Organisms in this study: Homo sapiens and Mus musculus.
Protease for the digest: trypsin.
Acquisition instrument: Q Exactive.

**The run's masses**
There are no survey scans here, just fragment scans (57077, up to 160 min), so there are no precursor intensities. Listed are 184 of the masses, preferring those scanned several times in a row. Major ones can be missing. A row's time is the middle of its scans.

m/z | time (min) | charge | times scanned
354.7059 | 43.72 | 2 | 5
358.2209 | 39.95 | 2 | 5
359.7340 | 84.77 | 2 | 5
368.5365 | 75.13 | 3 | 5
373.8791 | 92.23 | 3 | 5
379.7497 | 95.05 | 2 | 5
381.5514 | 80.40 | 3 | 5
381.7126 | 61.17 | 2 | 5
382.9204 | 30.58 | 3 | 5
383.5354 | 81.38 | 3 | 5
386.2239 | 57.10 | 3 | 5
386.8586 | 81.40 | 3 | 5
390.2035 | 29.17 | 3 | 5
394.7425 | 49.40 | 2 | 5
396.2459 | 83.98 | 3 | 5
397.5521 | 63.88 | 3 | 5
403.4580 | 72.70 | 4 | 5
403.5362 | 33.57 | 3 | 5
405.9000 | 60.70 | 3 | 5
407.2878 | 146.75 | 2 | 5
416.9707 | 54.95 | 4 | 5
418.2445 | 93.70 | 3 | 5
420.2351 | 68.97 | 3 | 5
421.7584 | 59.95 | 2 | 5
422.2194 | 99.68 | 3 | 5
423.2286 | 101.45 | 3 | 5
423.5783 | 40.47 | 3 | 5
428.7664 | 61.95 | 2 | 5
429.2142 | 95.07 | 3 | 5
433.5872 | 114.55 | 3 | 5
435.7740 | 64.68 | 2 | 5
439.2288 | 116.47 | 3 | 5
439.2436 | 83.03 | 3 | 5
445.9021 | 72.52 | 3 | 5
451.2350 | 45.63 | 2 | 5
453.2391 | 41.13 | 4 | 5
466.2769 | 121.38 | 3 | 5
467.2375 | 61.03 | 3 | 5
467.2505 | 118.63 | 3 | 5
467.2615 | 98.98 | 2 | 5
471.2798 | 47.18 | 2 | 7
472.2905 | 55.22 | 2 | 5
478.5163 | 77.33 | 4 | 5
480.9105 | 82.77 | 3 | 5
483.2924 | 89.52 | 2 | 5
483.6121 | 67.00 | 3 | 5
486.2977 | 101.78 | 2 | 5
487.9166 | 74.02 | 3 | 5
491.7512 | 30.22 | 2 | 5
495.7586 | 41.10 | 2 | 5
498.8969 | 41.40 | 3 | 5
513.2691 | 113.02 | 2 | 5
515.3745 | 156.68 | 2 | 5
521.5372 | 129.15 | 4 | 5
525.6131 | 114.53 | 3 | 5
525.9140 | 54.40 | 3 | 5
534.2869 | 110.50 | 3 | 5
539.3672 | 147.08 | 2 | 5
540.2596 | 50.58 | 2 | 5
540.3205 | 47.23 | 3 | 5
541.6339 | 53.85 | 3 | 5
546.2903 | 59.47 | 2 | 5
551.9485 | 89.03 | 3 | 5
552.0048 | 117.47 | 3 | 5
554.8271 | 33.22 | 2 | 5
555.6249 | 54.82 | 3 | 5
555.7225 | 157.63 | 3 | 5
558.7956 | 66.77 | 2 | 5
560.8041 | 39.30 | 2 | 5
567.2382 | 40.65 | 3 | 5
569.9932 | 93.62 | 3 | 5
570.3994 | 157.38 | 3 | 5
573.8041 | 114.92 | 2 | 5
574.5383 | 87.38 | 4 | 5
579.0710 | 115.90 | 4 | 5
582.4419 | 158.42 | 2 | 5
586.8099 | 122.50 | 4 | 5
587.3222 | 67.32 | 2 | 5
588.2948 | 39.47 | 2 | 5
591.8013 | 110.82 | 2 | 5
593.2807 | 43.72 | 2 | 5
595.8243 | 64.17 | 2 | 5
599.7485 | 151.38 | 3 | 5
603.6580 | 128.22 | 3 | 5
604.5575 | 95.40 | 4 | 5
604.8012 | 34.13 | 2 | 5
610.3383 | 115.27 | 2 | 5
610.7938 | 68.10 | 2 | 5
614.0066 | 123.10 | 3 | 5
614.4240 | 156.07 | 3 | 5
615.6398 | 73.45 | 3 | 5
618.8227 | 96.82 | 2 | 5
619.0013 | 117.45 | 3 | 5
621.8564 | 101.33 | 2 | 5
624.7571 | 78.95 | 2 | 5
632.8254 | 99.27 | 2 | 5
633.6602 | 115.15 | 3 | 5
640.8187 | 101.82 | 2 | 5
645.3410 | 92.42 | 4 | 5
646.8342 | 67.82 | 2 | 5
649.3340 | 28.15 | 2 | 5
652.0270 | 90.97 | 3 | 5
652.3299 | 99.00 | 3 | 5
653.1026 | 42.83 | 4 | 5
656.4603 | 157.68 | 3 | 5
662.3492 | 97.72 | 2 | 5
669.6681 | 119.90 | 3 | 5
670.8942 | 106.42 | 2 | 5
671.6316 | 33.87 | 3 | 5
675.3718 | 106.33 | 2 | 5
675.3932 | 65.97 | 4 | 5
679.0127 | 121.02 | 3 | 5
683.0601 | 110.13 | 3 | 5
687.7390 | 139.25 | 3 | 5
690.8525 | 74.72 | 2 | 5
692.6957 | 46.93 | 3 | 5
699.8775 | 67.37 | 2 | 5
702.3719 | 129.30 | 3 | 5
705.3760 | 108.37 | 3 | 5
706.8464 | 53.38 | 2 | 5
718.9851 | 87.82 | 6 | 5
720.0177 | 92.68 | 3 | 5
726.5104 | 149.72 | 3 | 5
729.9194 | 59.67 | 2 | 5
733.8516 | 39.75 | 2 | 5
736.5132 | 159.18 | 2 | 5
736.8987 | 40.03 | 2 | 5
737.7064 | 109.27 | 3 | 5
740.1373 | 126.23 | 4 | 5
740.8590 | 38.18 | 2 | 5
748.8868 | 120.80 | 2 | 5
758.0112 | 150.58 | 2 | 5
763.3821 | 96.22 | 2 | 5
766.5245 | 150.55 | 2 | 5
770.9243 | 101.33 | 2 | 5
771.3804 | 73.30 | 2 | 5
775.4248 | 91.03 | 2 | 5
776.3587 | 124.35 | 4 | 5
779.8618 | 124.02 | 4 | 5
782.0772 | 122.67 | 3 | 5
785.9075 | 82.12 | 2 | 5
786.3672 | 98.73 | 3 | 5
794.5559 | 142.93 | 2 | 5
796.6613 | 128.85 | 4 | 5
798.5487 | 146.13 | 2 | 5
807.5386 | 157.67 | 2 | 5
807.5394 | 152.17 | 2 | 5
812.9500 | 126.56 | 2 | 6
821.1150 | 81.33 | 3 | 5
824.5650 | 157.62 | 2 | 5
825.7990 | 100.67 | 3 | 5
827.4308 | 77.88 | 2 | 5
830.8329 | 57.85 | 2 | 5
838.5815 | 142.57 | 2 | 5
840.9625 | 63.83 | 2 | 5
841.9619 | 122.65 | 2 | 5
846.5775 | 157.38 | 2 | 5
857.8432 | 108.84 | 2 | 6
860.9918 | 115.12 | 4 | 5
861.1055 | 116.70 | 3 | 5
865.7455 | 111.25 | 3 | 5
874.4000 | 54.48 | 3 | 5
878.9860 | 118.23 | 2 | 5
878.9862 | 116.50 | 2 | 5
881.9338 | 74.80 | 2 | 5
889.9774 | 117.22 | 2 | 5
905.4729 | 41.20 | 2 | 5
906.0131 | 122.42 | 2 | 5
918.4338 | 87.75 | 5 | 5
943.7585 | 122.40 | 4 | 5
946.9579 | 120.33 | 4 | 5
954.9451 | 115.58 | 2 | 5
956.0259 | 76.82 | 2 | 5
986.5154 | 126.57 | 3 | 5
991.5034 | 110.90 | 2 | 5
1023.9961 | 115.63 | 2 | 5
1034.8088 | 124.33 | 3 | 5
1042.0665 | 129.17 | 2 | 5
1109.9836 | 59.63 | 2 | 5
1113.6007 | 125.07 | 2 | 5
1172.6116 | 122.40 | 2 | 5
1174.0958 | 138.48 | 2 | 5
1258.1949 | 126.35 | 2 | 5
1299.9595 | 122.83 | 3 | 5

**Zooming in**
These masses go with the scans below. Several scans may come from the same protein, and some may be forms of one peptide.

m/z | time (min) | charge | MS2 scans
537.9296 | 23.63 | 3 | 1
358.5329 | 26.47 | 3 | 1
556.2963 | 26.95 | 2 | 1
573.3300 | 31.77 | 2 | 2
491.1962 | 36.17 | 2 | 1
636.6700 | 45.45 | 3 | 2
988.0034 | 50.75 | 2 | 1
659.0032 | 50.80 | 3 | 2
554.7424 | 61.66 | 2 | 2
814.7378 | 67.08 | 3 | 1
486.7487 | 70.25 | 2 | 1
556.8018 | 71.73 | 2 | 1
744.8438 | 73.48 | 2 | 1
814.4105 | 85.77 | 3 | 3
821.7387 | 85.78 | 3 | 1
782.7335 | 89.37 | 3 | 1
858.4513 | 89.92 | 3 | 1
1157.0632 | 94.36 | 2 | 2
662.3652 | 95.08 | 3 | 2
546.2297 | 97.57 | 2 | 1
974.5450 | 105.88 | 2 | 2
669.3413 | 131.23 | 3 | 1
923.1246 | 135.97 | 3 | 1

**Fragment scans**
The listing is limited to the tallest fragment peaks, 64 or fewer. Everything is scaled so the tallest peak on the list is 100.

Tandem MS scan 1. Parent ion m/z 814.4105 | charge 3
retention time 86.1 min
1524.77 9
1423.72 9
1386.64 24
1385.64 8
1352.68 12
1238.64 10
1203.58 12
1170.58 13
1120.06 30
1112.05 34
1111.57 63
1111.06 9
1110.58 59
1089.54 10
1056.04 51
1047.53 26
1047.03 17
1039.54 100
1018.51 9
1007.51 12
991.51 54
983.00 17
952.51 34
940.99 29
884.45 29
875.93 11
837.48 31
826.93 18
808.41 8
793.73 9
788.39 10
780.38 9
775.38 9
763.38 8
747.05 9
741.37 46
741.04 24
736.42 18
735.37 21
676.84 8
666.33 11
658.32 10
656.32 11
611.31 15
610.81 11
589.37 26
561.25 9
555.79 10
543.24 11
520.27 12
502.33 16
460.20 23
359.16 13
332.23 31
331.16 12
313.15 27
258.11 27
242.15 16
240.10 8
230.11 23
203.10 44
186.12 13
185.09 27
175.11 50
What each peak is:
- 1039.54: y10
- 1110.58: y11
- 991.51: y19^2+
- 1056.04: y20^2+
- 175.11: a2
- 203.10: b2
- 952.51: y9
- 837.48: y8
- 332.23: y3
- 1120.06: y21^2+
- 884.45: y17^2+
- 940.99: y18^2+
- 185.09: b2-18
- 313.15: b3-18
- 258.11: int. QE
- 1047.53: y20-17^2+
- 589.37: y6
- 230.11: int. TQ
- 460.20: b4
- 826.93: y16^2+
- 983.00: y19-17^2+
- 1047.03: y20-18^2+
- 502.33: y5
- 611.31: y12-17^2+
- 359.16: int. TQE
- 186.12: int. GK
- 1170.58: y22^2+
- 1203.58: b11
- 331.16: b3
- 1352.68: y13
- 520.27: y10^2+
- 875.93: y17-17^2+
- 610.81: y12-18^2+
- 543.24: b5-18
- 666.33: b12^2+
- 656.32: b6-18
- 1238.64: y12
- 555.79: y11^2+
- 1089.54: b10
- 1524.77: y15
- 561.25: b5
- 747.05: y21^3+
- 1423.72: y14
- 1111.06: y21-18^2+
- 676.84: y13^2+
- 808.41: prec-18^3+
- 1385.64: b13-17
- 240.10: int. QE-18
Hits:
#1 TTQETIDKTANQASDTFSGIGKK (confidence 99%)
From: Adipogenesis regulatory factor (ADIRF, Q15847)

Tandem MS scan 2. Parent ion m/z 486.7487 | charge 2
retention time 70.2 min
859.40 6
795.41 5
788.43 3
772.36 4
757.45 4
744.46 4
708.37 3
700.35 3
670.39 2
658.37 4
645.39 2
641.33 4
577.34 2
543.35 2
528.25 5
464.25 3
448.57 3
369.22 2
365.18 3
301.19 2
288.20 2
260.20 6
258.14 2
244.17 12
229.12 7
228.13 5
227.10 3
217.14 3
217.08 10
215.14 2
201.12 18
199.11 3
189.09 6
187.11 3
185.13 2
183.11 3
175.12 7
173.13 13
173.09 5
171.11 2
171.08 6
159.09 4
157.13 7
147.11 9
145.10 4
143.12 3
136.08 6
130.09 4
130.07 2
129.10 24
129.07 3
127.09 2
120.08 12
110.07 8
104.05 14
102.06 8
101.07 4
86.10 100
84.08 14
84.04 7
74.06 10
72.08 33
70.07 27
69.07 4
What each peak is:
- 86.10: imm L/I
- 129.10: y1-18
- 201.12: b2
- 104.05: imm M
- 84.08: imm K-17
- 173.13: a2
- 147.11: y1
- 136.08: imm Y
- 859.40: y7
- 528.25: y4
- 795.41: y7-64
- 641.33: y5
- 130.09: y1-17
- 708.37: y6-64
- 365.18: y3
- 464.25: y4-64
- 183.11: b2-18
- 577.34: y5-64
- 301.19: y3-64
Hits:
#1 ISMLYM(ox)AK (confidence 99%)
From: Shootin-1 (SHTN1, A0MZ66)

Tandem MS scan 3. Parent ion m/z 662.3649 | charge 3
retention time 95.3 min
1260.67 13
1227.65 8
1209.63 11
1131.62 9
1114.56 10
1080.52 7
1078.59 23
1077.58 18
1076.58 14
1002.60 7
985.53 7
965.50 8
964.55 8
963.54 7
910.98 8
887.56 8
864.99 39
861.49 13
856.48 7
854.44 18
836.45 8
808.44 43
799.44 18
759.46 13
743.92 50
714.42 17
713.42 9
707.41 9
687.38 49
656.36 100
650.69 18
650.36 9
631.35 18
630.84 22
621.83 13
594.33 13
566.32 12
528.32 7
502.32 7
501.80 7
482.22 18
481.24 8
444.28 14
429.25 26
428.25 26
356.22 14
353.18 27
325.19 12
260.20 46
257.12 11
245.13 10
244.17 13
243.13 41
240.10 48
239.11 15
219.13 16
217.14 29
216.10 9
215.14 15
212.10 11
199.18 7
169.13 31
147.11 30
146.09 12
What each peak is:
- 656.36: prec-18^3+
- 743.92: y12^2+
- 687.38: y11^2+
- 240.10: b2-17
- 260.20: y2
- 808.44: y13^2+
- 243.13: int. LE
- 864.99: y14^2+
- 147.11: y1
- 353.18: b3-17
- 630.84: y10^2+
- 854.44: b14-18^2+
- 799.44: y13-18^2+
- 482.22: b4-17
- 215.14: int. LE-28
- 239.11: b2-18
- 356.22: int. LEL
- 444.28: y7^2+
- 621.83: y10-18^2+
- 1260.67: y10
- 759.46: y6
- 594.33: b5-18
- 566.32: y9^2+
- 257.12: b2
- 1131.62: y9
- 707.41: b6-18
- 887.56: y7
- 836.45: b7-18
- 481.24: b4-18
- 965.50: b8-18
- 910.98: b15-18^2+
- 501.80: y8^2+
- 1080.52: b9-18
- 856.48: y14-17^2+
Hits:
#1 QQLELLEEDKKELELK (confidence 99%)
From: Shootin-1 (SHTN1, A0MZ66)

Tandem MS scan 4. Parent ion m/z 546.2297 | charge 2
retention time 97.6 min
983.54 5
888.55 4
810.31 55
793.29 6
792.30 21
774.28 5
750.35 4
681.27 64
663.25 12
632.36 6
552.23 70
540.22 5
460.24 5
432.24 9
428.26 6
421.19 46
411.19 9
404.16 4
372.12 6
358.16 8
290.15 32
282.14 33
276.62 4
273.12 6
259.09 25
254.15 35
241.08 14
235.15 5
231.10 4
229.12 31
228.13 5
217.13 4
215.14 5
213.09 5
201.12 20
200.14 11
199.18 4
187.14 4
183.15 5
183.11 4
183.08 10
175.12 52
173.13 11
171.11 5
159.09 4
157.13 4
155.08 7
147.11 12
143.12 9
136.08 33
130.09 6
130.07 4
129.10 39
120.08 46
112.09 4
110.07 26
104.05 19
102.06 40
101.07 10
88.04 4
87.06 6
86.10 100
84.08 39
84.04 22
What each peak is:
- 552.23: y4
- 681.27: y5
- 810.31: y6
- 175.12: y1
- 421.19: y3
- 102.06: imm E
- 254.15: a3
- 282.14: b3
- 290.15: y2
- 229.12: int. VE
- 259.09: int. EE
- 84.04: a1
- 792.30: y6-18
- 201.12: int. VE-28
- 104.05: imm M
- 241.08: int. EE-18
- 663.25: y5-18
- 101.07: imm Q
- 183.08: b2
- 411.19: b4
- 143.12: int. AV-28
- 358.16: int. VEE
- 155.08: a2
- 793.29: y6-17
- 273.12: y2-17
- 171.11: int. AV
- 540.22: b5
- 276.62: y4^2+
- 88.04: imm D
- 112.09: imm R-17
- 231.10: int. EE-28
- 404.16: y3-17
Hits:
#1 (pyro)-QAVEEMMDR (confidence 99%)
From: Shootin-1 (SHTN1, A0MZ66)

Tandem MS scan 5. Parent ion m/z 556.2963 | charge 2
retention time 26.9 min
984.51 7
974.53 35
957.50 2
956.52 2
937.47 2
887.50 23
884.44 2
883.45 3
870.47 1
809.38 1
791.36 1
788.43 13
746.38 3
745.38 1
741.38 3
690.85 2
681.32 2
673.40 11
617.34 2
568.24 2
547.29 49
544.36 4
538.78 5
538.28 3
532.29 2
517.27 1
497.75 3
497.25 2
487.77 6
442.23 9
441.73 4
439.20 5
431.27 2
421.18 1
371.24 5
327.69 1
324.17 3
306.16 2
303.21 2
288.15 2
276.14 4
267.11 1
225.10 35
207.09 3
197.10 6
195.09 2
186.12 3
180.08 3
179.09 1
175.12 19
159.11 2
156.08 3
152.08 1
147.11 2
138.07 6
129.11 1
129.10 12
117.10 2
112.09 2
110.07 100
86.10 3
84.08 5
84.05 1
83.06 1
What each peak is:
- 110.07: imm H
- 547.29: prec-18^2+
- 225.10: b2
- 974.53: y8
- 887.50: y7
- 175.12: y1
- 788.43: y6
- 673.40: y5
- 197.10: a2
- 487.77: y8^2+
- 439.20: b4
- 84.08: imm K-17
- 544.36: y4
- 324.17: b3
- 207.09: b2-18
- 86.10: imm L/I
- 956.52: y8-18
- 568.24: b5
- 957.50: y8-17
- 937.47: b8
- 303.21: y2
- 306.16: b3-18
- 431.27: y3
- 112.09: imm R-17
- 681.32: b6
- 870.47: y7-17
- 421.18: b4-18
- 809.38: b7
- 791.36: b7-18
- 84.05: imm E-18
Hits:
#1 HSVDELQKR (confidence 99%)
From: Shootin-1 (SHTN1, A0MZ66)

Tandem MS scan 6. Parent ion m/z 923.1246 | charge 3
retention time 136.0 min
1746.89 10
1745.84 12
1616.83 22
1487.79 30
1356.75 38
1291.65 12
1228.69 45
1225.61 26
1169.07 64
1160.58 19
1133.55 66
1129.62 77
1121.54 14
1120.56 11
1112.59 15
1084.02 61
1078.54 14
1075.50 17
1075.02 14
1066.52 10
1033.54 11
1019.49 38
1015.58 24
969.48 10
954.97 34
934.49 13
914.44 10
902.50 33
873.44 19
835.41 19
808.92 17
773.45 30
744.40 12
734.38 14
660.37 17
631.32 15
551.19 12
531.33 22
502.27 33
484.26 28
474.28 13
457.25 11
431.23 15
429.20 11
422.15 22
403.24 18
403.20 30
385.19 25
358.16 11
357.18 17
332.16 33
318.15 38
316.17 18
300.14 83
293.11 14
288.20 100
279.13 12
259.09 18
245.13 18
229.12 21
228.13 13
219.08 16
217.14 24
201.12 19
What each peak is:
- 288.20: y2
- 300.14: b3-18
- 1129.62: y9
- 1133.55: y18^2+
- 1169.07: y19^2+
- 1084.02: y17^2+
- 1228.69: y10
- 1019.49: y16^2+
- 1356.75: y11
- 318.15: b3
- 954.97: y15^2+
- 502.27: b5
- 332.16: int. SML
- 902.50: y7
- 403.20: int. SMLA
- 773.45: y6
- 1487.79: y12
- 484.26: b5-18
- 1225.61: y20^2+
- 217.14: int. ML-28
- 1015.58: y8
- 531.33: y4
- 1616.83: y13
- 422.15: int. EEY
- 229.12: int. VE
- 873.44: y14^2+
- 201.12: int. VE-28
- 316.17: int. MLA
- 403.24: a4
- 245.13: int. ML
- 259.09: int. EE
- 357.18: int. NLE
- 660.37: y5
- 808.92: y13^2+
- 1075.50: y17-17^2+
- 219.08: int. SM
- 1112.59: y9-17
- 431.23: b4
- 293.11: int. EY
- 1075.02: y17-18^2+
- 474.28: a5
- 228.13: int. QV
- 744.40: y12^2+
- 429.20: int. AVEE
- 358.16: int. VEE
Hits:
#1 VSMLAVEEYEEMQVNLELEKDLR (confidence 99%)
From: Shootin-1 (SHTN1, A0MZ66)

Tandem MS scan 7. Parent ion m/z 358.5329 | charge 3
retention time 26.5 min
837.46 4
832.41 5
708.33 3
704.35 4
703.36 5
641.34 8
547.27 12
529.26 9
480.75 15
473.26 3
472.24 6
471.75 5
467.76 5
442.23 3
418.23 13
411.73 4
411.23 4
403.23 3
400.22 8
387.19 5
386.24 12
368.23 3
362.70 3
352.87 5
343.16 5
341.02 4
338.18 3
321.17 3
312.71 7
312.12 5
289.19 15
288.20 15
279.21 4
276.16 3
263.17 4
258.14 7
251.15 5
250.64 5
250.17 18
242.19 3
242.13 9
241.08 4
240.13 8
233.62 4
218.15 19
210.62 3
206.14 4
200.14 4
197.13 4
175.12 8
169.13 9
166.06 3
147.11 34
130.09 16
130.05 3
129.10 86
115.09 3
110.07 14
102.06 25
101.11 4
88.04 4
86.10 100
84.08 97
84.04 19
What each peak is:
- 86.10: imm L/I
- 84.08: imm K-17
- 129.10: y1-18
- 147.11: y1
- 102.06: imm E
- 84.04: imm E-18
- 218.15: y2
- 130.09: y1-17
- 480.75: y9^2+
- 289.19: y3
- 418.23: y4
- 547.27: y5
- 529.26: y5-18
- 400.22: y4-18
- 472.24: y9-17^2+
- 471.75: y9-18^2+
- 832.41: y8
- 703.36: y7
- 101.11: imm K
- 411.23: b4-17
- 200.14: y2-18
- 242.19: b2
Hits:
#1 IKEGVEEAAK (confidence 99%)
From: Mitochondrial import inner membrane translocase subunit TIM44 (TIMM44, O43615)

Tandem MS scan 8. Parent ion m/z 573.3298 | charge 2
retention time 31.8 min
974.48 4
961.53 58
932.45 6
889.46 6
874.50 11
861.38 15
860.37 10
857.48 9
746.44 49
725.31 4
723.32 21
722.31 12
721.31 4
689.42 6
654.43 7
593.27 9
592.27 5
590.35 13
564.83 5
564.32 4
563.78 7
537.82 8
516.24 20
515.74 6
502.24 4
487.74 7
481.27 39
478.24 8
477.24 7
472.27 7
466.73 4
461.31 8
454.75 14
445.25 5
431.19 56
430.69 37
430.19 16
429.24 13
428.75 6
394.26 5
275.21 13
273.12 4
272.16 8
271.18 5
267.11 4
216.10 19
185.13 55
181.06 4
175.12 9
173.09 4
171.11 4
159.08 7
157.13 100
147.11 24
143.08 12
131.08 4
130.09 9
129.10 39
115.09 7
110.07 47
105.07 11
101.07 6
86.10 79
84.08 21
What each peak is:
- 157.13: a2
- 86.10: imm L/I
- 961.53: y9
- 185.13: b2
- 746.44: y7
- 481.27: y9^2+
- 129.10: y1-18
- 147.11: y1
- 84.08: imm K-17
- 216.10: int. SQ
- 275.21: y2
- 429.24: y8-17^2+
- 590.35: y5
- 874.50: y8
- 857.48: y8-17
- 130.09: y1-17
- 461.31: y4
- 272.16: b3
- 537.82: y10^2+
- 472.27: y9-18^2+
- 689.42: y6
- 101.07: imm Q
- 428.75: y8-18^2+
- 564.83: prec-18^2+ iso1
- 273.12: int. SQG
- 564.32: prec-18^2+
Hits:
#1 ALSQGVESVKK (confidence 75%)
#2 AISQGVESVKK (confidence 25%)
I/L variants: identical fragment masses.
From: Mitochondrial import inner membrane translocase subunit TIM44 (TIMM44, O43615)

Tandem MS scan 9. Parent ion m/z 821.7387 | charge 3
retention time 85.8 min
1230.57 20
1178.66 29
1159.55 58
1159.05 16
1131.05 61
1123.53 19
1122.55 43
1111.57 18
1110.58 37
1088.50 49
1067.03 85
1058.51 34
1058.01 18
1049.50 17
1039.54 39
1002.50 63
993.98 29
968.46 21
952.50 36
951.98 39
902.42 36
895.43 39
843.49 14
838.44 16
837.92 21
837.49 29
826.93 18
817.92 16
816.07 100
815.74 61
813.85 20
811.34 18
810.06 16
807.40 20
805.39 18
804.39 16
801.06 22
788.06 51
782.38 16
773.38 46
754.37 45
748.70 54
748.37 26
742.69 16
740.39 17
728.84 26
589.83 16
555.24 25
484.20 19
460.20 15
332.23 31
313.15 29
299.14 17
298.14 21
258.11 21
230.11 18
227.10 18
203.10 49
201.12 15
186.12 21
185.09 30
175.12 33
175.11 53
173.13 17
Against scan 1, this peptide measures about 21.98 Da heavier. Recurring here: that scan's b2, b4, y3, y8, y9, y10, y11 and y16^2+. Shifted by that mass, divided by the ion's charge: scan 1's y17^2+ to 895.43, y18^2+ to 951.98, y19^2+ to 1002.50, y20^2+ to 1067.03, y21^2+ to 1131.05.
What each peak is:
- 816.07: prec-17^3+
- 1067.03: y20^2+
- 1002.50: y19^2+
- 1131.05: y21^2+
- 815.74: prec-18^3+
- 175.11: a2
- 788.06: y22^3+
- 203.10: b2
- 754.37: y15-17^2+
- 1122.55: y21-17^2+
- 1039.54: y10
- 951.98: y18^2+
- 895.43: y17^2+
- 1110.58: y11
- 952.50: y9
- 1058.51: y20-17^2+
- 332.23: y3
- 185.09: b2-18
- 837.49: y8
- 993.98: y19-17^2+
- 313.15: b3-18
- 186.12: int. GK
- 258.11: int. QE
- 230.11: int. TQ
- 1058.01: y20-18^2+
- 811.34: b7
- 826.93: y16^2+
- 817.92: y16-18^2+
- 1159.05: b22^2+
- 460.20: b4
Hits:
#1 TTQETIDKTANQASDTFSGIGKK and a sodium ion in place of a proton (+21.982 Da), position not fixed by the fragments (confidence 90%)
From: Adipogenesis regulatory factor (ADIRF, Q15847)

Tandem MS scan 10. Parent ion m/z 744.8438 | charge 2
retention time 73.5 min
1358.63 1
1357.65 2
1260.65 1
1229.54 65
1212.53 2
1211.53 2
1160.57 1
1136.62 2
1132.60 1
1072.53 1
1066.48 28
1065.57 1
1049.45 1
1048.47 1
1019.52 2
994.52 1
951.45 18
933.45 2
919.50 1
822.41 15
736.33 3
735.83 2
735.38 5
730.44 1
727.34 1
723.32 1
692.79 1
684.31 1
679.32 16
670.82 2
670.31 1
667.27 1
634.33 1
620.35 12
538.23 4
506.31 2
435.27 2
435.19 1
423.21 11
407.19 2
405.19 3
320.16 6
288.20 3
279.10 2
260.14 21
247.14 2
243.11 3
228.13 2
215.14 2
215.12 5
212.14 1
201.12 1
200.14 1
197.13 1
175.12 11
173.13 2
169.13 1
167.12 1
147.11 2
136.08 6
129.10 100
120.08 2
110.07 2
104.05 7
What each peak is:
- 1229.54: y10
- 1066.48: y9
- 260.14: b2
- 951.45: y8
- 679.32: y11^2+
- 822.41: y7
- 620.35: y5
- 423.21: b3
- 175.12: y1
- 104.05: imm M
- 136.08: imm Y
- 735.38: y6
- 538.23: b4
- 243.11: b2-17
- 736.33: prec-17^2+
- 288.20: y2
- 405.19: b3-18
- 435.27: y3
- 735.83: prec-18^2+
- 279.10: int. YD
- 933.45: y8-18
- 1357.65: y11
- 1212.53: y10-18 iso1
- 506.31: y4
- 1211.53: y10-18
- 670.82: y11-18^2+ iso1
- 407.19: int. KYD
- 120.08: imm F
- 667.27: b5
- 1049.45: y9-17
- 670.31: y11-18^2+
- 1048.47: y9-18
Hits:
#1 MKYDESDNAFIR (confidence 99%)
From: Mitochondrial import inner membrane translocase subunit TIM44 (TIMM44, O43615)

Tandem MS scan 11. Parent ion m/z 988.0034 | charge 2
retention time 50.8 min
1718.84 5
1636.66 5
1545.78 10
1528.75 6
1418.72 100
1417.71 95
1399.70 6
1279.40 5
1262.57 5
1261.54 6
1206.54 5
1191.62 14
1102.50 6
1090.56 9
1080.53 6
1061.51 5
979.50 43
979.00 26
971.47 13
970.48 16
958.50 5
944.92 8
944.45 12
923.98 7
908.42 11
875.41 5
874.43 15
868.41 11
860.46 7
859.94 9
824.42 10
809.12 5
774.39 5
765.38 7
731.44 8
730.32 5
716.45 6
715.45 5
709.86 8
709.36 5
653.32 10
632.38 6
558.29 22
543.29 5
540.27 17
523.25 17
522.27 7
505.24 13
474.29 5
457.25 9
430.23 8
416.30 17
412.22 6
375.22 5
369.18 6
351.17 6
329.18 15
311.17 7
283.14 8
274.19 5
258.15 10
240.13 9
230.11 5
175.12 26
What each peak is:
- 1418.72: y12 iso1
- 1417.71: y12
- 979.50: prec-17^2+
- 175.12: y1
- 979.00: prec-18^2+
- 558.29: b5
- 416.30: y3
- 540.27: b5-18
- 329.18: b3
- 1191.62: y10
- 868.41: b8-17
- 1545.78: y13
- 258.15: b2
- 240.13: b2-18
- 1090.56: y9
- 731.44: y6
- 709.86: y12^2+ iso1
- 430.23: b4
- 311.17: b3-18
- 1399.70: y12-18
- 412.22: b4-18
- 632.38: y5
- 1528.75: y13-17
- 230.11: int. TQ
- 709.36: y12^2+
Hits:
#1 EKATQPETTEEVTDLKR (confidence 99%)
From: Shootin-1 (SHTN1, A0MZ66)

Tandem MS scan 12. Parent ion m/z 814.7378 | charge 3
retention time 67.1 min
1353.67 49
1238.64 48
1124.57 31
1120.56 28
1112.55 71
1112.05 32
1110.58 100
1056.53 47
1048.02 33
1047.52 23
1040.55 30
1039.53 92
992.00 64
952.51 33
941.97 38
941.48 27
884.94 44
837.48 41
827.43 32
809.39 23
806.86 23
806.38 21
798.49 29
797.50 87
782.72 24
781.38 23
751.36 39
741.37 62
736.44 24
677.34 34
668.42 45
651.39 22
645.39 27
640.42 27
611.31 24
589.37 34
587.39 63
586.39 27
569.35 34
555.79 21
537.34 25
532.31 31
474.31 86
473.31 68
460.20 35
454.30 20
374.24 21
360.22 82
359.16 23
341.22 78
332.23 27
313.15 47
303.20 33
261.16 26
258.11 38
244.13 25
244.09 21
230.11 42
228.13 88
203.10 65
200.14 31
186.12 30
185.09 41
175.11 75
Against scan 1, the neutral mass is about 0.98 Da heavier. Shared peaks include that scan's y3, y6, y8, y9, y10, y11, y11^2+ and y12. Moved by the same mass, divided by the ion's charge: that scan's y13 to 1353.67, y13^2+ to 677.34, y16^2+ to 827.43, y17^2+ to 884.94, y18^2+ to 941.48.
What each peak is:
- 1110.58: y11
- 1039.53: y10
- 228.13: int. GIG
- 175.11: a2
- 1112.55: y21-17^2+ iso1
- 203.10: b2
- 992.00: y19^2+
- 1353.67: y13
- 1238.64: y12
- 313.15: b3-18
- 1056.53: y20^2+
- 884.94: y17^2+
- 230.11: int. TQ
- 185.09: b2-18
- 837.48: y8
- 258.11: int. QE
- 460.20: b4
- 589.37: y6
- 677.34: y13^2+
- 1048.02: y20-17^2+
- 952.51: y9
- 827.43: y16^2+
- 1112.05: y21-17^2+
- 186.12: int. GK
- 1120.56: y21^2+
- 332.23: y3
- 941.48: y18^2+
- 244.13: int. DK
- 736.44: y7
- 611.31: y12-17^2+
- 359.16: int. TQE
- 1047.52: y20-18^2+
- 244.09: int. N(deam)Q
- 555.79: y11^2+
Hits:
#1 TTQETIDKTAN(deam)QASDTFSGIGKK (confidence 90%)
#2 TTQETIDKTANQ(deam)ASDTFSGIGKK (confidence 5%)
Localization is not certain.
From: Adipogenesis regulatory factor (ADIRF, Q15847)

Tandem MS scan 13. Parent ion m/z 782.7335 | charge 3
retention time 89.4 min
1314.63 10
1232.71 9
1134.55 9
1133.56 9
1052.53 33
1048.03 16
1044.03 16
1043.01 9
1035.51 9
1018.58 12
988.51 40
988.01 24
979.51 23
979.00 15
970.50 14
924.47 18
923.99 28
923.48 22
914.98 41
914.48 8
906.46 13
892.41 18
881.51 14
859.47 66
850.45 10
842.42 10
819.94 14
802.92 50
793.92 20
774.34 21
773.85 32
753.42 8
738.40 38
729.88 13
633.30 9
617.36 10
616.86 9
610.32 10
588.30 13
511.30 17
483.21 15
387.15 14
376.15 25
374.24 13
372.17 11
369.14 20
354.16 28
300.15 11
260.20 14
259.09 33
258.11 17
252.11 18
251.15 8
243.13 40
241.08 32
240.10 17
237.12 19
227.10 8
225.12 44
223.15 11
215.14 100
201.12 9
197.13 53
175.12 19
What each peak is:
- 215.14: a2
- 859.47: y14^2+
- 802.92: y13^2+
- 225.12: b2-18
- 914.98: y15-17^2+
- 988.51: y16^2+ iso1
- 243.13: b2
- 738.40: y12^2+
- 259.09: int. EE
- 1052.53: y17^2+
- 241.08: int. EE-18
- 354.16: b3-18
- 923.99: y15^2+ iso1
- 988.01: y16^2+
- 979.51: y16-18^2+ iso1
- 923.48: y15^2+
- 793.92: y13-18^2+
- 369.14: int. EEQ-18
- 252.11: int. HN
- 511.30: y4
- 240.10: int. EQ-18
- 258.11: int. EQ
- 483.21: b4-18
- 979.00: y16-18^2+
- 387.15: int. EEQ
- 881.51: y7
- 260.20: y2
- 374.24: y3
- 729.88: y12-17^2+
- 1018.58: y8
- 372.17: b3
- 223.15: int. LH-28
- 850.45: y14-18^2+
- 617.36: y10^2+ iso1
- 616.86: y10^2+
- 1232.71: y10
- 914.48: y15-18^2+
- 753.42: y6
- 251.15: int. LH
Hits:
#1 ELEEQLENETLHKEIHNLK (confidence 99%)
From: Shootin-1 (SHTN1, A0MZ66)

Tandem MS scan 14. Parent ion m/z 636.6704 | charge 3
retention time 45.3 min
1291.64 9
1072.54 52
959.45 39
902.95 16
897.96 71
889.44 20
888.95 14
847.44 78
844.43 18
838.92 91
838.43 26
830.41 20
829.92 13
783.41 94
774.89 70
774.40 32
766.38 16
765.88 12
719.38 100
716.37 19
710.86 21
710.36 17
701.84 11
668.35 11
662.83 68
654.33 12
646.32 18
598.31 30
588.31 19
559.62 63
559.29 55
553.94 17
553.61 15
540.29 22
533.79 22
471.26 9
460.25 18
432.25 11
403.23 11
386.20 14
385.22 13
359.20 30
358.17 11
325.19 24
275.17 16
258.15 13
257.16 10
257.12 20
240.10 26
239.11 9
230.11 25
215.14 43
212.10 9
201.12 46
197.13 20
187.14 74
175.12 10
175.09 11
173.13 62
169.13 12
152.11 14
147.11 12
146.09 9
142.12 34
What each peak is:
- 719.38: y11^2+
- 783.41: y12^2+
- 838.92: y13-17^2+
- 847.44: y13^2+
- 187.14: a2
- 897.96: y14^2+
- 774.89: y12-17^2+
- 662.83: y10^2+
- 215.14: b2
- 774.40: y12-18^2+
- 598.31: y9^2+
- 838.43: y13-18^2+
- 230.11: int. TQ
- 325.19: b3-18
- 540.29: y4
- 533.79: y8^2+
- 710.86: y11-17^2+
- 197.13: b2-18
- 889.44: y14-17^2+
- 257.12: int. QQ
- 275.17: y2
- 888.95: y14-18^2+
- 386.20: y3-17
- 385.22: y3-18
- 258.15: y2-17
- 654.33: y10-17^2+
- 147.11: y1
- 403.23: y3
- 358.17: int. TQQ
- 668.35: y5
- 257.16: y2-18
- 471.26: b4
- 212.10: int. TQ-18
Hits:
#1 LTQQLEEERIQHQQK (confidence 99%)
From: Shootin-1 (SHTN1, A0MZ66)

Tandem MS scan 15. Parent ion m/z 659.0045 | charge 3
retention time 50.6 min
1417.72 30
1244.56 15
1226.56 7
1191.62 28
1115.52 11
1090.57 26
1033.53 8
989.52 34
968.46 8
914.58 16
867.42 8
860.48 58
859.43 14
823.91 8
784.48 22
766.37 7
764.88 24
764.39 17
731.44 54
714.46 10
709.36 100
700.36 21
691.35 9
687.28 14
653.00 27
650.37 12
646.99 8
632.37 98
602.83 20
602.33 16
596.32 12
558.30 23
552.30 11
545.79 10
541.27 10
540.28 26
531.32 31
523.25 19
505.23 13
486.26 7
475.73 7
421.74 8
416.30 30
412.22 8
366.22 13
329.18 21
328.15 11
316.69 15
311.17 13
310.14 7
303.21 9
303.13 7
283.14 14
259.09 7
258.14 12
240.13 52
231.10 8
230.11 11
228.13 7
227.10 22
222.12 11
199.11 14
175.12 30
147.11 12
Same neutral mass as scan 11, at another charge and at about the same time. The peaks in common include that scan's y1, y3, y5, y6, y9, y10, y12 and y12^2+.
What each peak is:
- 709.36: y12^2+
- 632.37: y5
- 860.48: y7
- 731.44: y6
- 240.13: b2-18
- 989.52: y8
- 531.32: y4
- 416.30: y3
- 1417.72: y12
- 175.12: y1
- 1191.62: y10
- 653.00: prec-18^3+
- 1090.57: y9
- 540.28: b5-18
- 764.88: y13-17^2+
- 227.10: int. PE
- 700.36: y12-18^2+
- 329.18: b3
- 764.39: y13-18^2+
- 316.69: y5^2+
- 1244.56: b11
- 199.11: int. PE-28
- 859.43: y15^2+
- 687.28: int. PETTEE
- 311.17: b3-18
- 366.22: y6^2+
- 596.32: y10^2+
- 258.14: b2
- 328.15: int. PET
- 1115.52: b10
- 230.11: int. TQ
- 545.79: y9^2+
- 303.21: y2
- 412.22: b4-18
- 867.42: b8-18
- 231.10: int. ET
- 421.74: y7-18^2+
- 968.46: b9-18
- 823.91: y14^2+
- 486.26: y8-18^2+
- 1226.56: b11-18
- 310.14: int. PET-18
- 766.37: b7-18
- 259.09: int. EE
Hits:
#1 EKATQPETTEEVTDLKR (confidence 99%)
From: Shootin-1 (SHTN1, A0MZ66)

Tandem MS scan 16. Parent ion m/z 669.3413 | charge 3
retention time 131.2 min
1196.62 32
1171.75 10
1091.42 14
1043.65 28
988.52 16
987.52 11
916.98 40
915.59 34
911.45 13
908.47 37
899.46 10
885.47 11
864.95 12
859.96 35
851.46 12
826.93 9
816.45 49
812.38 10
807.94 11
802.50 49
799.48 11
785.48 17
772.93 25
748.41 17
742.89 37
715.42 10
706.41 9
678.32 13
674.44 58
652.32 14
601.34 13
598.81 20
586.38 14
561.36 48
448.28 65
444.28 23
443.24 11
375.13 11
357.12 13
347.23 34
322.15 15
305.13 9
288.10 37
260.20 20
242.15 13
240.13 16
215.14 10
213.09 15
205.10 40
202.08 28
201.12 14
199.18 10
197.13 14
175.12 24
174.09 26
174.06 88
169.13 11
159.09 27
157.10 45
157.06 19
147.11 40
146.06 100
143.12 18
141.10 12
What each peak is:
- 146.06: a1
- 174.06: b1
- 448.28: y4
- 674.44: y6
- 816.45: y14^2+
- 802.50: y7
- 561.36: y5
- 147.11: y1
- 916.98: y16^2+
- 908.47: y16-17^2+
- 288.10: b2
- 859.96: y15^2+
- 347.23: y3
- 915.59: y8
- 202.08: int. NS
- 1043.65: y9
- 174.09: int. NS-28
- 772.93: y13^2+
- 260.20: y2
- 785.48: y7-17
- 201.12: int. SL
- 586.38: y10^2+
- 1091.42: b9
- 197.13: int. IT-18
- 242.15: int. QL
- 357.12: b3-18
- 851.46: y15-17^2+
- 375.13: b3
- 215.14: int. IT
- 715.42: y12^2+
- 706.41: y12-18^2+
Hits:
#1 (ac)-MNSSDEEKQLQLITSLK (confidence 99%)
From: Shootin-1 (SHTN1, A0MZ66)

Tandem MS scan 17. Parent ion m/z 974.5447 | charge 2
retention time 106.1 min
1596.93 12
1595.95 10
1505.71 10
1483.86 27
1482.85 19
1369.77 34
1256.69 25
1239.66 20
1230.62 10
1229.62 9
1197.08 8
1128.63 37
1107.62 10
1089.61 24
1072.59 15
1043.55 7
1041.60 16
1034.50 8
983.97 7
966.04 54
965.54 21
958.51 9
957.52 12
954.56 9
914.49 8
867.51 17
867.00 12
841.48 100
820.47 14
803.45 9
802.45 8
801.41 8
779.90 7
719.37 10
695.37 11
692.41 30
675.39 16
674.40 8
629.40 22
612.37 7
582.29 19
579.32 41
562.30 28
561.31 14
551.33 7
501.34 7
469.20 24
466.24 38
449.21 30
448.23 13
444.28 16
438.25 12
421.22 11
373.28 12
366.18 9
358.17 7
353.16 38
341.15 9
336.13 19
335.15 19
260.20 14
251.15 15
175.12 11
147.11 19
What each peak is:
- 841.48: y7
- 966.04: prec-17^2+
- 579.32: b5
- 353.16: b3
- 466.24: b4
- 1128.63: y10
- 1369.77: y12
- 692.41: b6
- 449.21: b4-17
- 562.30: b5-17
- 1483.86: y13 iso1
- 1256.69: y11
- 469.20: int. PDQQ
- 1089.61: b10-18
- 629.40: y5
- 965.54: prec-18^2+
- 1239.66: y11-17
- 335.15: b3-18
- 582.29: int. PDQQL
- 1482.85: y13
- 147.11: y1
- 336.13: b3-17
- 867.51: y15^2+ iso1
- 1041.60: y9
- 675.39: b6-17
- 251.15: int. HL
- 820.47: b7
- 260.20: y2
- 561.31: b5-18
- 448.23: b4-18
- 867.00: y15^2+
- 438.25: a4
- 373.28: y3
- 695.37: int. PDQQLL
- 1107.62: b10
- 1595.95: y14
- 341.15: int. PDQ
- 803.45: b7-17
- 954.56: y8
- 674.40: b6-18
- 551.33: a5
- 501.34: y4
- 779.90: b14-17^2+
- 612.37: y5-17
Hits:
#1 QSHLLLQSSIPDQQLLK (confidence 50%)
#2 QSHLLLQSSLPDQQLLK (confidence 50%)
I/L variants: identical fragment masses.
From: Shootin-1 (SHTN1, A0MZ66)
Probably co-isolated: KGFSEGLWEIENNPTVK (2+), giving y4 444.28, b7 719.37, y7 801.41, y8 914.49, b9 1034.50, y10 1229.62

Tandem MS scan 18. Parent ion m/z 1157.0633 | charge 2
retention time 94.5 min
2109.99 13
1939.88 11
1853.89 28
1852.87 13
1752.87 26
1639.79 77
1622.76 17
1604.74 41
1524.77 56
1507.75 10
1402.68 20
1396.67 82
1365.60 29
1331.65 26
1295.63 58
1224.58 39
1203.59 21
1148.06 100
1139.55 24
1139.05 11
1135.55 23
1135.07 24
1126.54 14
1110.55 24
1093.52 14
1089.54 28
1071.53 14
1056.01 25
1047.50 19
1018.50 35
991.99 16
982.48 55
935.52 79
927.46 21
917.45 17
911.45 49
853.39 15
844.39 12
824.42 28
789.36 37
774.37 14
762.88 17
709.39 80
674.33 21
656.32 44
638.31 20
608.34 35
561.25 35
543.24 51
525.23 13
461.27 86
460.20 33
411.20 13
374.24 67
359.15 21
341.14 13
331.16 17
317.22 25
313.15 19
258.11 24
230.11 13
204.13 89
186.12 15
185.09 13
Against scan 1, this peptide measures about 128.10 Da lighter. Shared peaks include scan 1's b3, b4, b5, b10 and b11. Moved by the same mass: that scan's y3 to 204.13 (y2 here), y5 to 374.24 (y4 here), y6 to 461.27 (y5 here), y8 to 709.39 (y7 here), y9 to 824.42 (y8 here).
What each peak is:
- 1148.06: prec-18^2+
- 204.13: y2
- 461.27: y5
- 1396.67: y14
- 709.39: y7
- 1639.79: y16
- 374.24: y4
- 1295.63: y13
- 1524.77: y15
- 982.48: y10
- 543.24: b5-18
- 911.45: y9
- 656.32: b6-18
- 1604.74: b15
- 1224.58: y12
- 789.36: b7
- 608.34: y6
- 561.25: b5
- 1018.50: b9
- 460.20: b4
- 1089.54: b10
- 824.42: y8
- 1752.87: y17
- 1331.65: b12
- 317.22: y3
- 1056.01: y20^2+
- 258.11: int. QE
- 1110.55: y11
- 359.15: int. TQE
- 674.33: b6
- 1203.59: b11
- 927.46: y18^2+
- 1402.68: b13
- 1047.50: y20-17^2+
- 313.15: b3-18
- 331.16: b3
- 762.88: y15^2+
- 1622.76: y16-17
- 917.45: b8
- 991.99: y19^2+
- 853.39: b16^2+
- 186.12: y2-18
- 1071.53: b10-18
- 1093.52: y11-17
- 341.14: int. TQE-18
- 230.11: int. TQ
- 1852.87: b17
- 185.09: b2-18
- 2109.99: b20
- 844.39: b16-18^2+
- 1939.88: b18
- 1507.75: y15-17
Hits:
#1 TTQETIDKTANQASDTFSGIGK (confidence 99%)
From: Adipogenesis regulatory factor (ADIRF, Q15847)

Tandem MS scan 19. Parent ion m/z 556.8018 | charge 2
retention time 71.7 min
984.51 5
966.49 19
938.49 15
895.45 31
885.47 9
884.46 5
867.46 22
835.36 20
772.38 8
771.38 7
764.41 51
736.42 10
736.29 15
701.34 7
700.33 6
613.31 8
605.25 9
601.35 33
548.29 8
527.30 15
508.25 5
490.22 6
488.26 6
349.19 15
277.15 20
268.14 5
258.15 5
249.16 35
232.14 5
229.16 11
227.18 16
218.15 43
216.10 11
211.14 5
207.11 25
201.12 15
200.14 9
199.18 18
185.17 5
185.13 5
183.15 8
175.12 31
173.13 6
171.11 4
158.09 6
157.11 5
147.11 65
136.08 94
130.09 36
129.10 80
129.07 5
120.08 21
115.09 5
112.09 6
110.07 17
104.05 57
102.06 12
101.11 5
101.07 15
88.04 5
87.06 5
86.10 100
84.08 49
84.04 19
What each peak is:
- 86.10: imm L/I
- 136.08: imm Y
- 129.10: y1-18
- 147.11: y1
- 104.05: imm M
- 764.41: b6
- 84.08: imm K-17
- 218.15: y2
- 130.09: y1-17
- 601.35: b5
- 895.45: b7
- 867.46: a7
- 966.49: b8
- 201.12: y2-17
- 938.49: a8
- 349.19: y3
- 736.42: a6
- 200.14: y2-18
- 548.29: prec-17^2+
- 488.26: b4
- 112.09: imm R-17
- 101.11: imm K
Hits:
#1 RISMLYMAK (confidence 99%)
From: Shootin-1 (SHTN1, A0MZ66)
Probably co-isolated: YLVMDEADR (2+), giving y1 175.12, b2 277.15, y4 490.22, y5 605.25, y6 736.29, y7 835.36

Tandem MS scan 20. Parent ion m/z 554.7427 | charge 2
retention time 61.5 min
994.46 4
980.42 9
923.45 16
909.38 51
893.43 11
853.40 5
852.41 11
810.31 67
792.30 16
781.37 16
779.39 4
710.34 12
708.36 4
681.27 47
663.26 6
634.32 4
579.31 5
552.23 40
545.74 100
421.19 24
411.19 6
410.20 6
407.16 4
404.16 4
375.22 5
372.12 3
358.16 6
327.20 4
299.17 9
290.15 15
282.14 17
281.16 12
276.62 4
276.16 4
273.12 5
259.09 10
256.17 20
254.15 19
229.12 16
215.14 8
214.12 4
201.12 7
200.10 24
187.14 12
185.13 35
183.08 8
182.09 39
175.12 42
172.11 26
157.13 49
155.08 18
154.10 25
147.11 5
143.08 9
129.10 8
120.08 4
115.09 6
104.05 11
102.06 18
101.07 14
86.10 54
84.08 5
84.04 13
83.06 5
Compared with scan 4, the neutral mass is about 17.03 Da heavier. Recurring here: that scan's y1, y2, y3, y4, y4^2+, y5 and y6. Moved by the same mass: scan 4's b2 to 200.10, b3 to 299.17.
What each peak is:
- 545.74: prec-18^2+
- 810.31: y6
- 909.38: y7
- 681.27: y5
- 175.12: y1
- 552.23: y4
- 182.09: b2-18
- 172.11: a2
- 200.10: b2
- 421.19: y3
- 102.06: imm E
- 282.14: b3-17
- 229.12: int. VE
- 792.30: y6-18
- 290.15: y2
- 101.07: a1
- 84.04: imm E-18
- 281.16: b3-18
- 104.05: imm M
- 259.09: int. EE
- 299.17: b3
- 980.42: y8
- 183.08: b2-17
- 201.12: int. VE-28
- 411.19: b4-17
- 663.26: y5-18
- 410.20: b4-18
- 358.16: int. VEE
- 273.12: y2-17
- 404.16: y3-17
- 276.62: y4^2+
Hits:
#1 QAVEEMMDR (confidence 99%)
From: Shootin-1 (SHTN1, A0MZ66)

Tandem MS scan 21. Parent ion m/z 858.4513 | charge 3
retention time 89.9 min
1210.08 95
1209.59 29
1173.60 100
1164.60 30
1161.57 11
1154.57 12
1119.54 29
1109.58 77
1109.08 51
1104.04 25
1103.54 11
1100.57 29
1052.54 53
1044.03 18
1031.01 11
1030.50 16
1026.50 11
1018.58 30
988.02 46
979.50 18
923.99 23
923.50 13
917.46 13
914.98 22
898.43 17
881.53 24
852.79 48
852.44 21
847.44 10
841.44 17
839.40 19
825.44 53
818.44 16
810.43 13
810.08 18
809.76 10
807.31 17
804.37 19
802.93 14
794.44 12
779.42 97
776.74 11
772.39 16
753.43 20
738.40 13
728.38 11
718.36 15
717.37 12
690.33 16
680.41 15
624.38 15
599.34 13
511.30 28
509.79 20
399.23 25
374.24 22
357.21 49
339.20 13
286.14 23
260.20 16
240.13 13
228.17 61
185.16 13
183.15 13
Against scan 13, the neutral mass is about 227.15 Da heavier. The peaks in common include scan 13's y6, y7, y8, y12^2+, y13^2+, y15^2+, y16^2+ and y17^2+. Moved by the same mass: that scan's b3 to 599.34 (b5 here).
What each peak is:
- 1173.60: y19^2+
- 1109.58: y18^2+ iso1
- 228.17: b2
- 825.44: y20^3+
- 1052.54: y17^2+
- 1109.08: y18^2+
- 357.21: b3
- 852.79: prec-17^3+
- 988.02: y16^2+
- 1018.58: y8
- 1164.60: y19-18^2+
- 1100.57: b18^2+
- 511.30: y4
- 881.53: y7
- 923.99: y15^2+ iso1
- 914.98: y15-17^2+
- 374.24: y3
- 509.79: y8^2+
- 753.43: y6
- 1044.03: y17-17^2+
- 979.50: y16-17^2+
- 260.20: y2
- 624.38: y5
- 802.93: y13^2+
- 923.50: y15^2+
- 339.20: b3-18
- 599.34: b5
- 738.40: y12^2+
- 728.38: b6
Hits:
#1 VKELEEQLENETLHKEIHNLK (confidence 90%)
From: Shootin-1 (SHTN1, A0MZ66)

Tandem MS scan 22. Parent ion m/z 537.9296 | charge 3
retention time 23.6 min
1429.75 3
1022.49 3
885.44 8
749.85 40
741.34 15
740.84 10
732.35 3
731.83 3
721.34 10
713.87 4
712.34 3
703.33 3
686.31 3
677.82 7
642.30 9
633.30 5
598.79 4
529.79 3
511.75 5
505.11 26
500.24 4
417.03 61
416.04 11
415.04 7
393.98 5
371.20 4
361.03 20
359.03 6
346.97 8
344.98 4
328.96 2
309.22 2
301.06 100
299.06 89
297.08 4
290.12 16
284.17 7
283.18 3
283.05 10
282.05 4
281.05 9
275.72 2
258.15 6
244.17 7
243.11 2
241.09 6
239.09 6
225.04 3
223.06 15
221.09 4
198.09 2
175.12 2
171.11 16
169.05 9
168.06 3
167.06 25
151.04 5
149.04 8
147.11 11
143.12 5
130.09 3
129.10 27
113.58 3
What each peak is:
- 749.85: y15^2+
- 129.10: y1-18
- 171.11: b2
- 741.34: y15-18^2+ iso1
- 147.11: y1
- 740.84: y15-18^2+
- 721.34: y14^2+
- 642.30: y12^2+
- 885.44: y8
- 677.82: y13^2+
- 284.17: y2
- 258.15: b3
- 633.30: y12-18^2+
- 511.75: y9^2+
- 143.12: a2
- 500.24: y4
- 371.20: y3
- 598.79: y11^2+
- 130.09: y1-17
- 712.34: y14-18^2+
Hits:
#1 LGSASSSHGSIQESHK (confidence 99%)
From: Calcium/calmodulin-dependent protein kinase type IV (CAMK4, Q16566)

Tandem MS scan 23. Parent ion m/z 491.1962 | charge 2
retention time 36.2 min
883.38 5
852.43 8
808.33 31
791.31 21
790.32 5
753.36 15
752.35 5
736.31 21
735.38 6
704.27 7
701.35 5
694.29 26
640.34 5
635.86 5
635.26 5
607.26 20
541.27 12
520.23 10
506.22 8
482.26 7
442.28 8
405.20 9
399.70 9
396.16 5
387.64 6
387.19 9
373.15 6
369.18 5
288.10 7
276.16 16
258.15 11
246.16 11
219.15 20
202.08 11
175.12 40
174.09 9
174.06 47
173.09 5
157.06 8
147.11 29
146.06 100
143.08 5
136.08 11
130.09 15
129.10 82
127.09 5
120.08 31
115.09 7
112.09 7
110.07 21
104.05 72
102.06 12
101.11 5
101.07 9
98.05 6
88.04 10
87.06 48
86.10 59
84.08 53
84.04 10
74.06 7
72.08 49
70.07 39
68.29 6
Relative to scan 16, this peptide measures about 1024.62 Da lighter. The peaks in common include that scan's b1, b2 and y1.
What each peak is:
- 146.06: a1
- 129.10: y1-18
- 104.05: imm M
- 84.08: imm K-17
- 87.06: imm N
- 174.06: b1
- 808.33: y7
- 147.11: y1
- 694.29: y6
- 791.31: y7-17
- 607.26: y5
- 276.16: y2
- 130.09: y1-17
- 102.06: imm E
- 258.15: y2-18
- 88.04: imm D
- 84.04: imm E-18
- 520.23: y4
- 387.19: y3-18
- 405.20: y3
- 288.10: b2
- 790.32: y7-18
- 101.11: imm K
- 396.16: y7-17^2+
Hits:
#1 (ac)-MNSSDEEK (confidence 99%)
From: Shootin-1 (SHTN1, A0MZ66)

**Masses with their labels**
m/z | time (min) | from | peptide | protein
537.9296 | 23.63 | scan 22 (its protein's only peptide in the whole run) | LGSASSSHGSIQESHK | CAMK4 (rests on one peptide)
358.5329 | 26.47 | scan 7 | IKEGVEEAAK | TIMM44
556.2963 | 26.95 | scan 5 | HSVDELQKR | SHTN1
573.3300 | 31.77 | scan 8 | ALSQGVESVKK (I or L uncertain) | TIMM44
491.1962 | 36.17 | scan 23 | (ac)-MNSSDEEK | SHTN1
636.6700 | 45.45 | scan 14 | LTQQLEEERIQHQQK | SHTN1
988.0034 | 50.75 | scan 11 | EKATQPETTEEVTDLKR | SHTN1
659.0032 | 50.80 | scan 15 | EKATQPETTEEVTDLKR | SHTN1
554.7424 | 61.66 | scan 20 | QAVEEMMDR | SHTN1
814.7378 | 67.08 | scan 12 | TTQETIDKTAN(deam)QASDTFSGIGKK (site uncertain) | ADIRF
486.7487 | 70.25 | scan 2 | ISMLYM(ox)AK | SHTN1
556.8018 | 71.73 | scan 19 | RISMLYMAK | SHTN1
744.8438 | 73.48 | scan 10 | MKYDESDNAFIR | TIMM44
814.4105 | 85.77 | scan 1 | TTQETIDKTANQASDTFSGIGKK | ADIRF
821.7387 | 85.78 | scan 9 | TTQETIDKTANQASDTFSGIGKK with a sodium ion in place of a proton (+21.982 Da); the site is not settled | ADIRF
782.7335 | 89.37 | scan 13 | ELEEQLENETLHKEIHNLK | SHTN1
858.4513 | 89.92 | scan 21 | VKELEEQLENETLHKEIHNLK | SHTN1
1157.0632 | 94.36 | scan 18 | TTQETIDKTANQASDTFSGIGK | ADIRF
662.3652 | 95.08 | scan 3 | QQLELLEEDKKELELK | SHTN1
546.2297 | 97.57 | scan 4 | (pyro)-QAVEEMMDR | SHTN1
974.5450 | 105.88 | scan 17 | QSHLLLQSSIPDQQLLK (I or L uncertain) | SHTN1
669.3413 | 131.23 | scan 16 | (ac)-MNSSDEEKQLQLITSLK | SHTN1
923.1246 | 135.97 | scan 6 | VSMLAVEEYEEMQVNLELEKDLR | SHTN1

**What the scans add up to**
- Scans 1, 9, 12 and 18: 2 peptides of Adipogenesis regulatory factor (ADIRF, Q15847). These scans cover residues 49-71 of its 76 residues.
- Scans 2, 3, 4, 5, 6, 11, 13, 14, 15, 16, 17, 19, 20, 21 and 23: 13 peptides of Shootin-1 (SHTN1, A0MZ66). These scans cover residues 1-17, 99-107, 206-228, 248-264, 272-323, 336-344 and 391-416 of its 631 residues.
- Scans 7, 8 and 10: 3 peptides of Mitochondrial import inner membrane translocase subunit TIM44 (TIMM44, O43615). These scans cover residues 145-154, 178-188 and 263-274 of its 452 residues.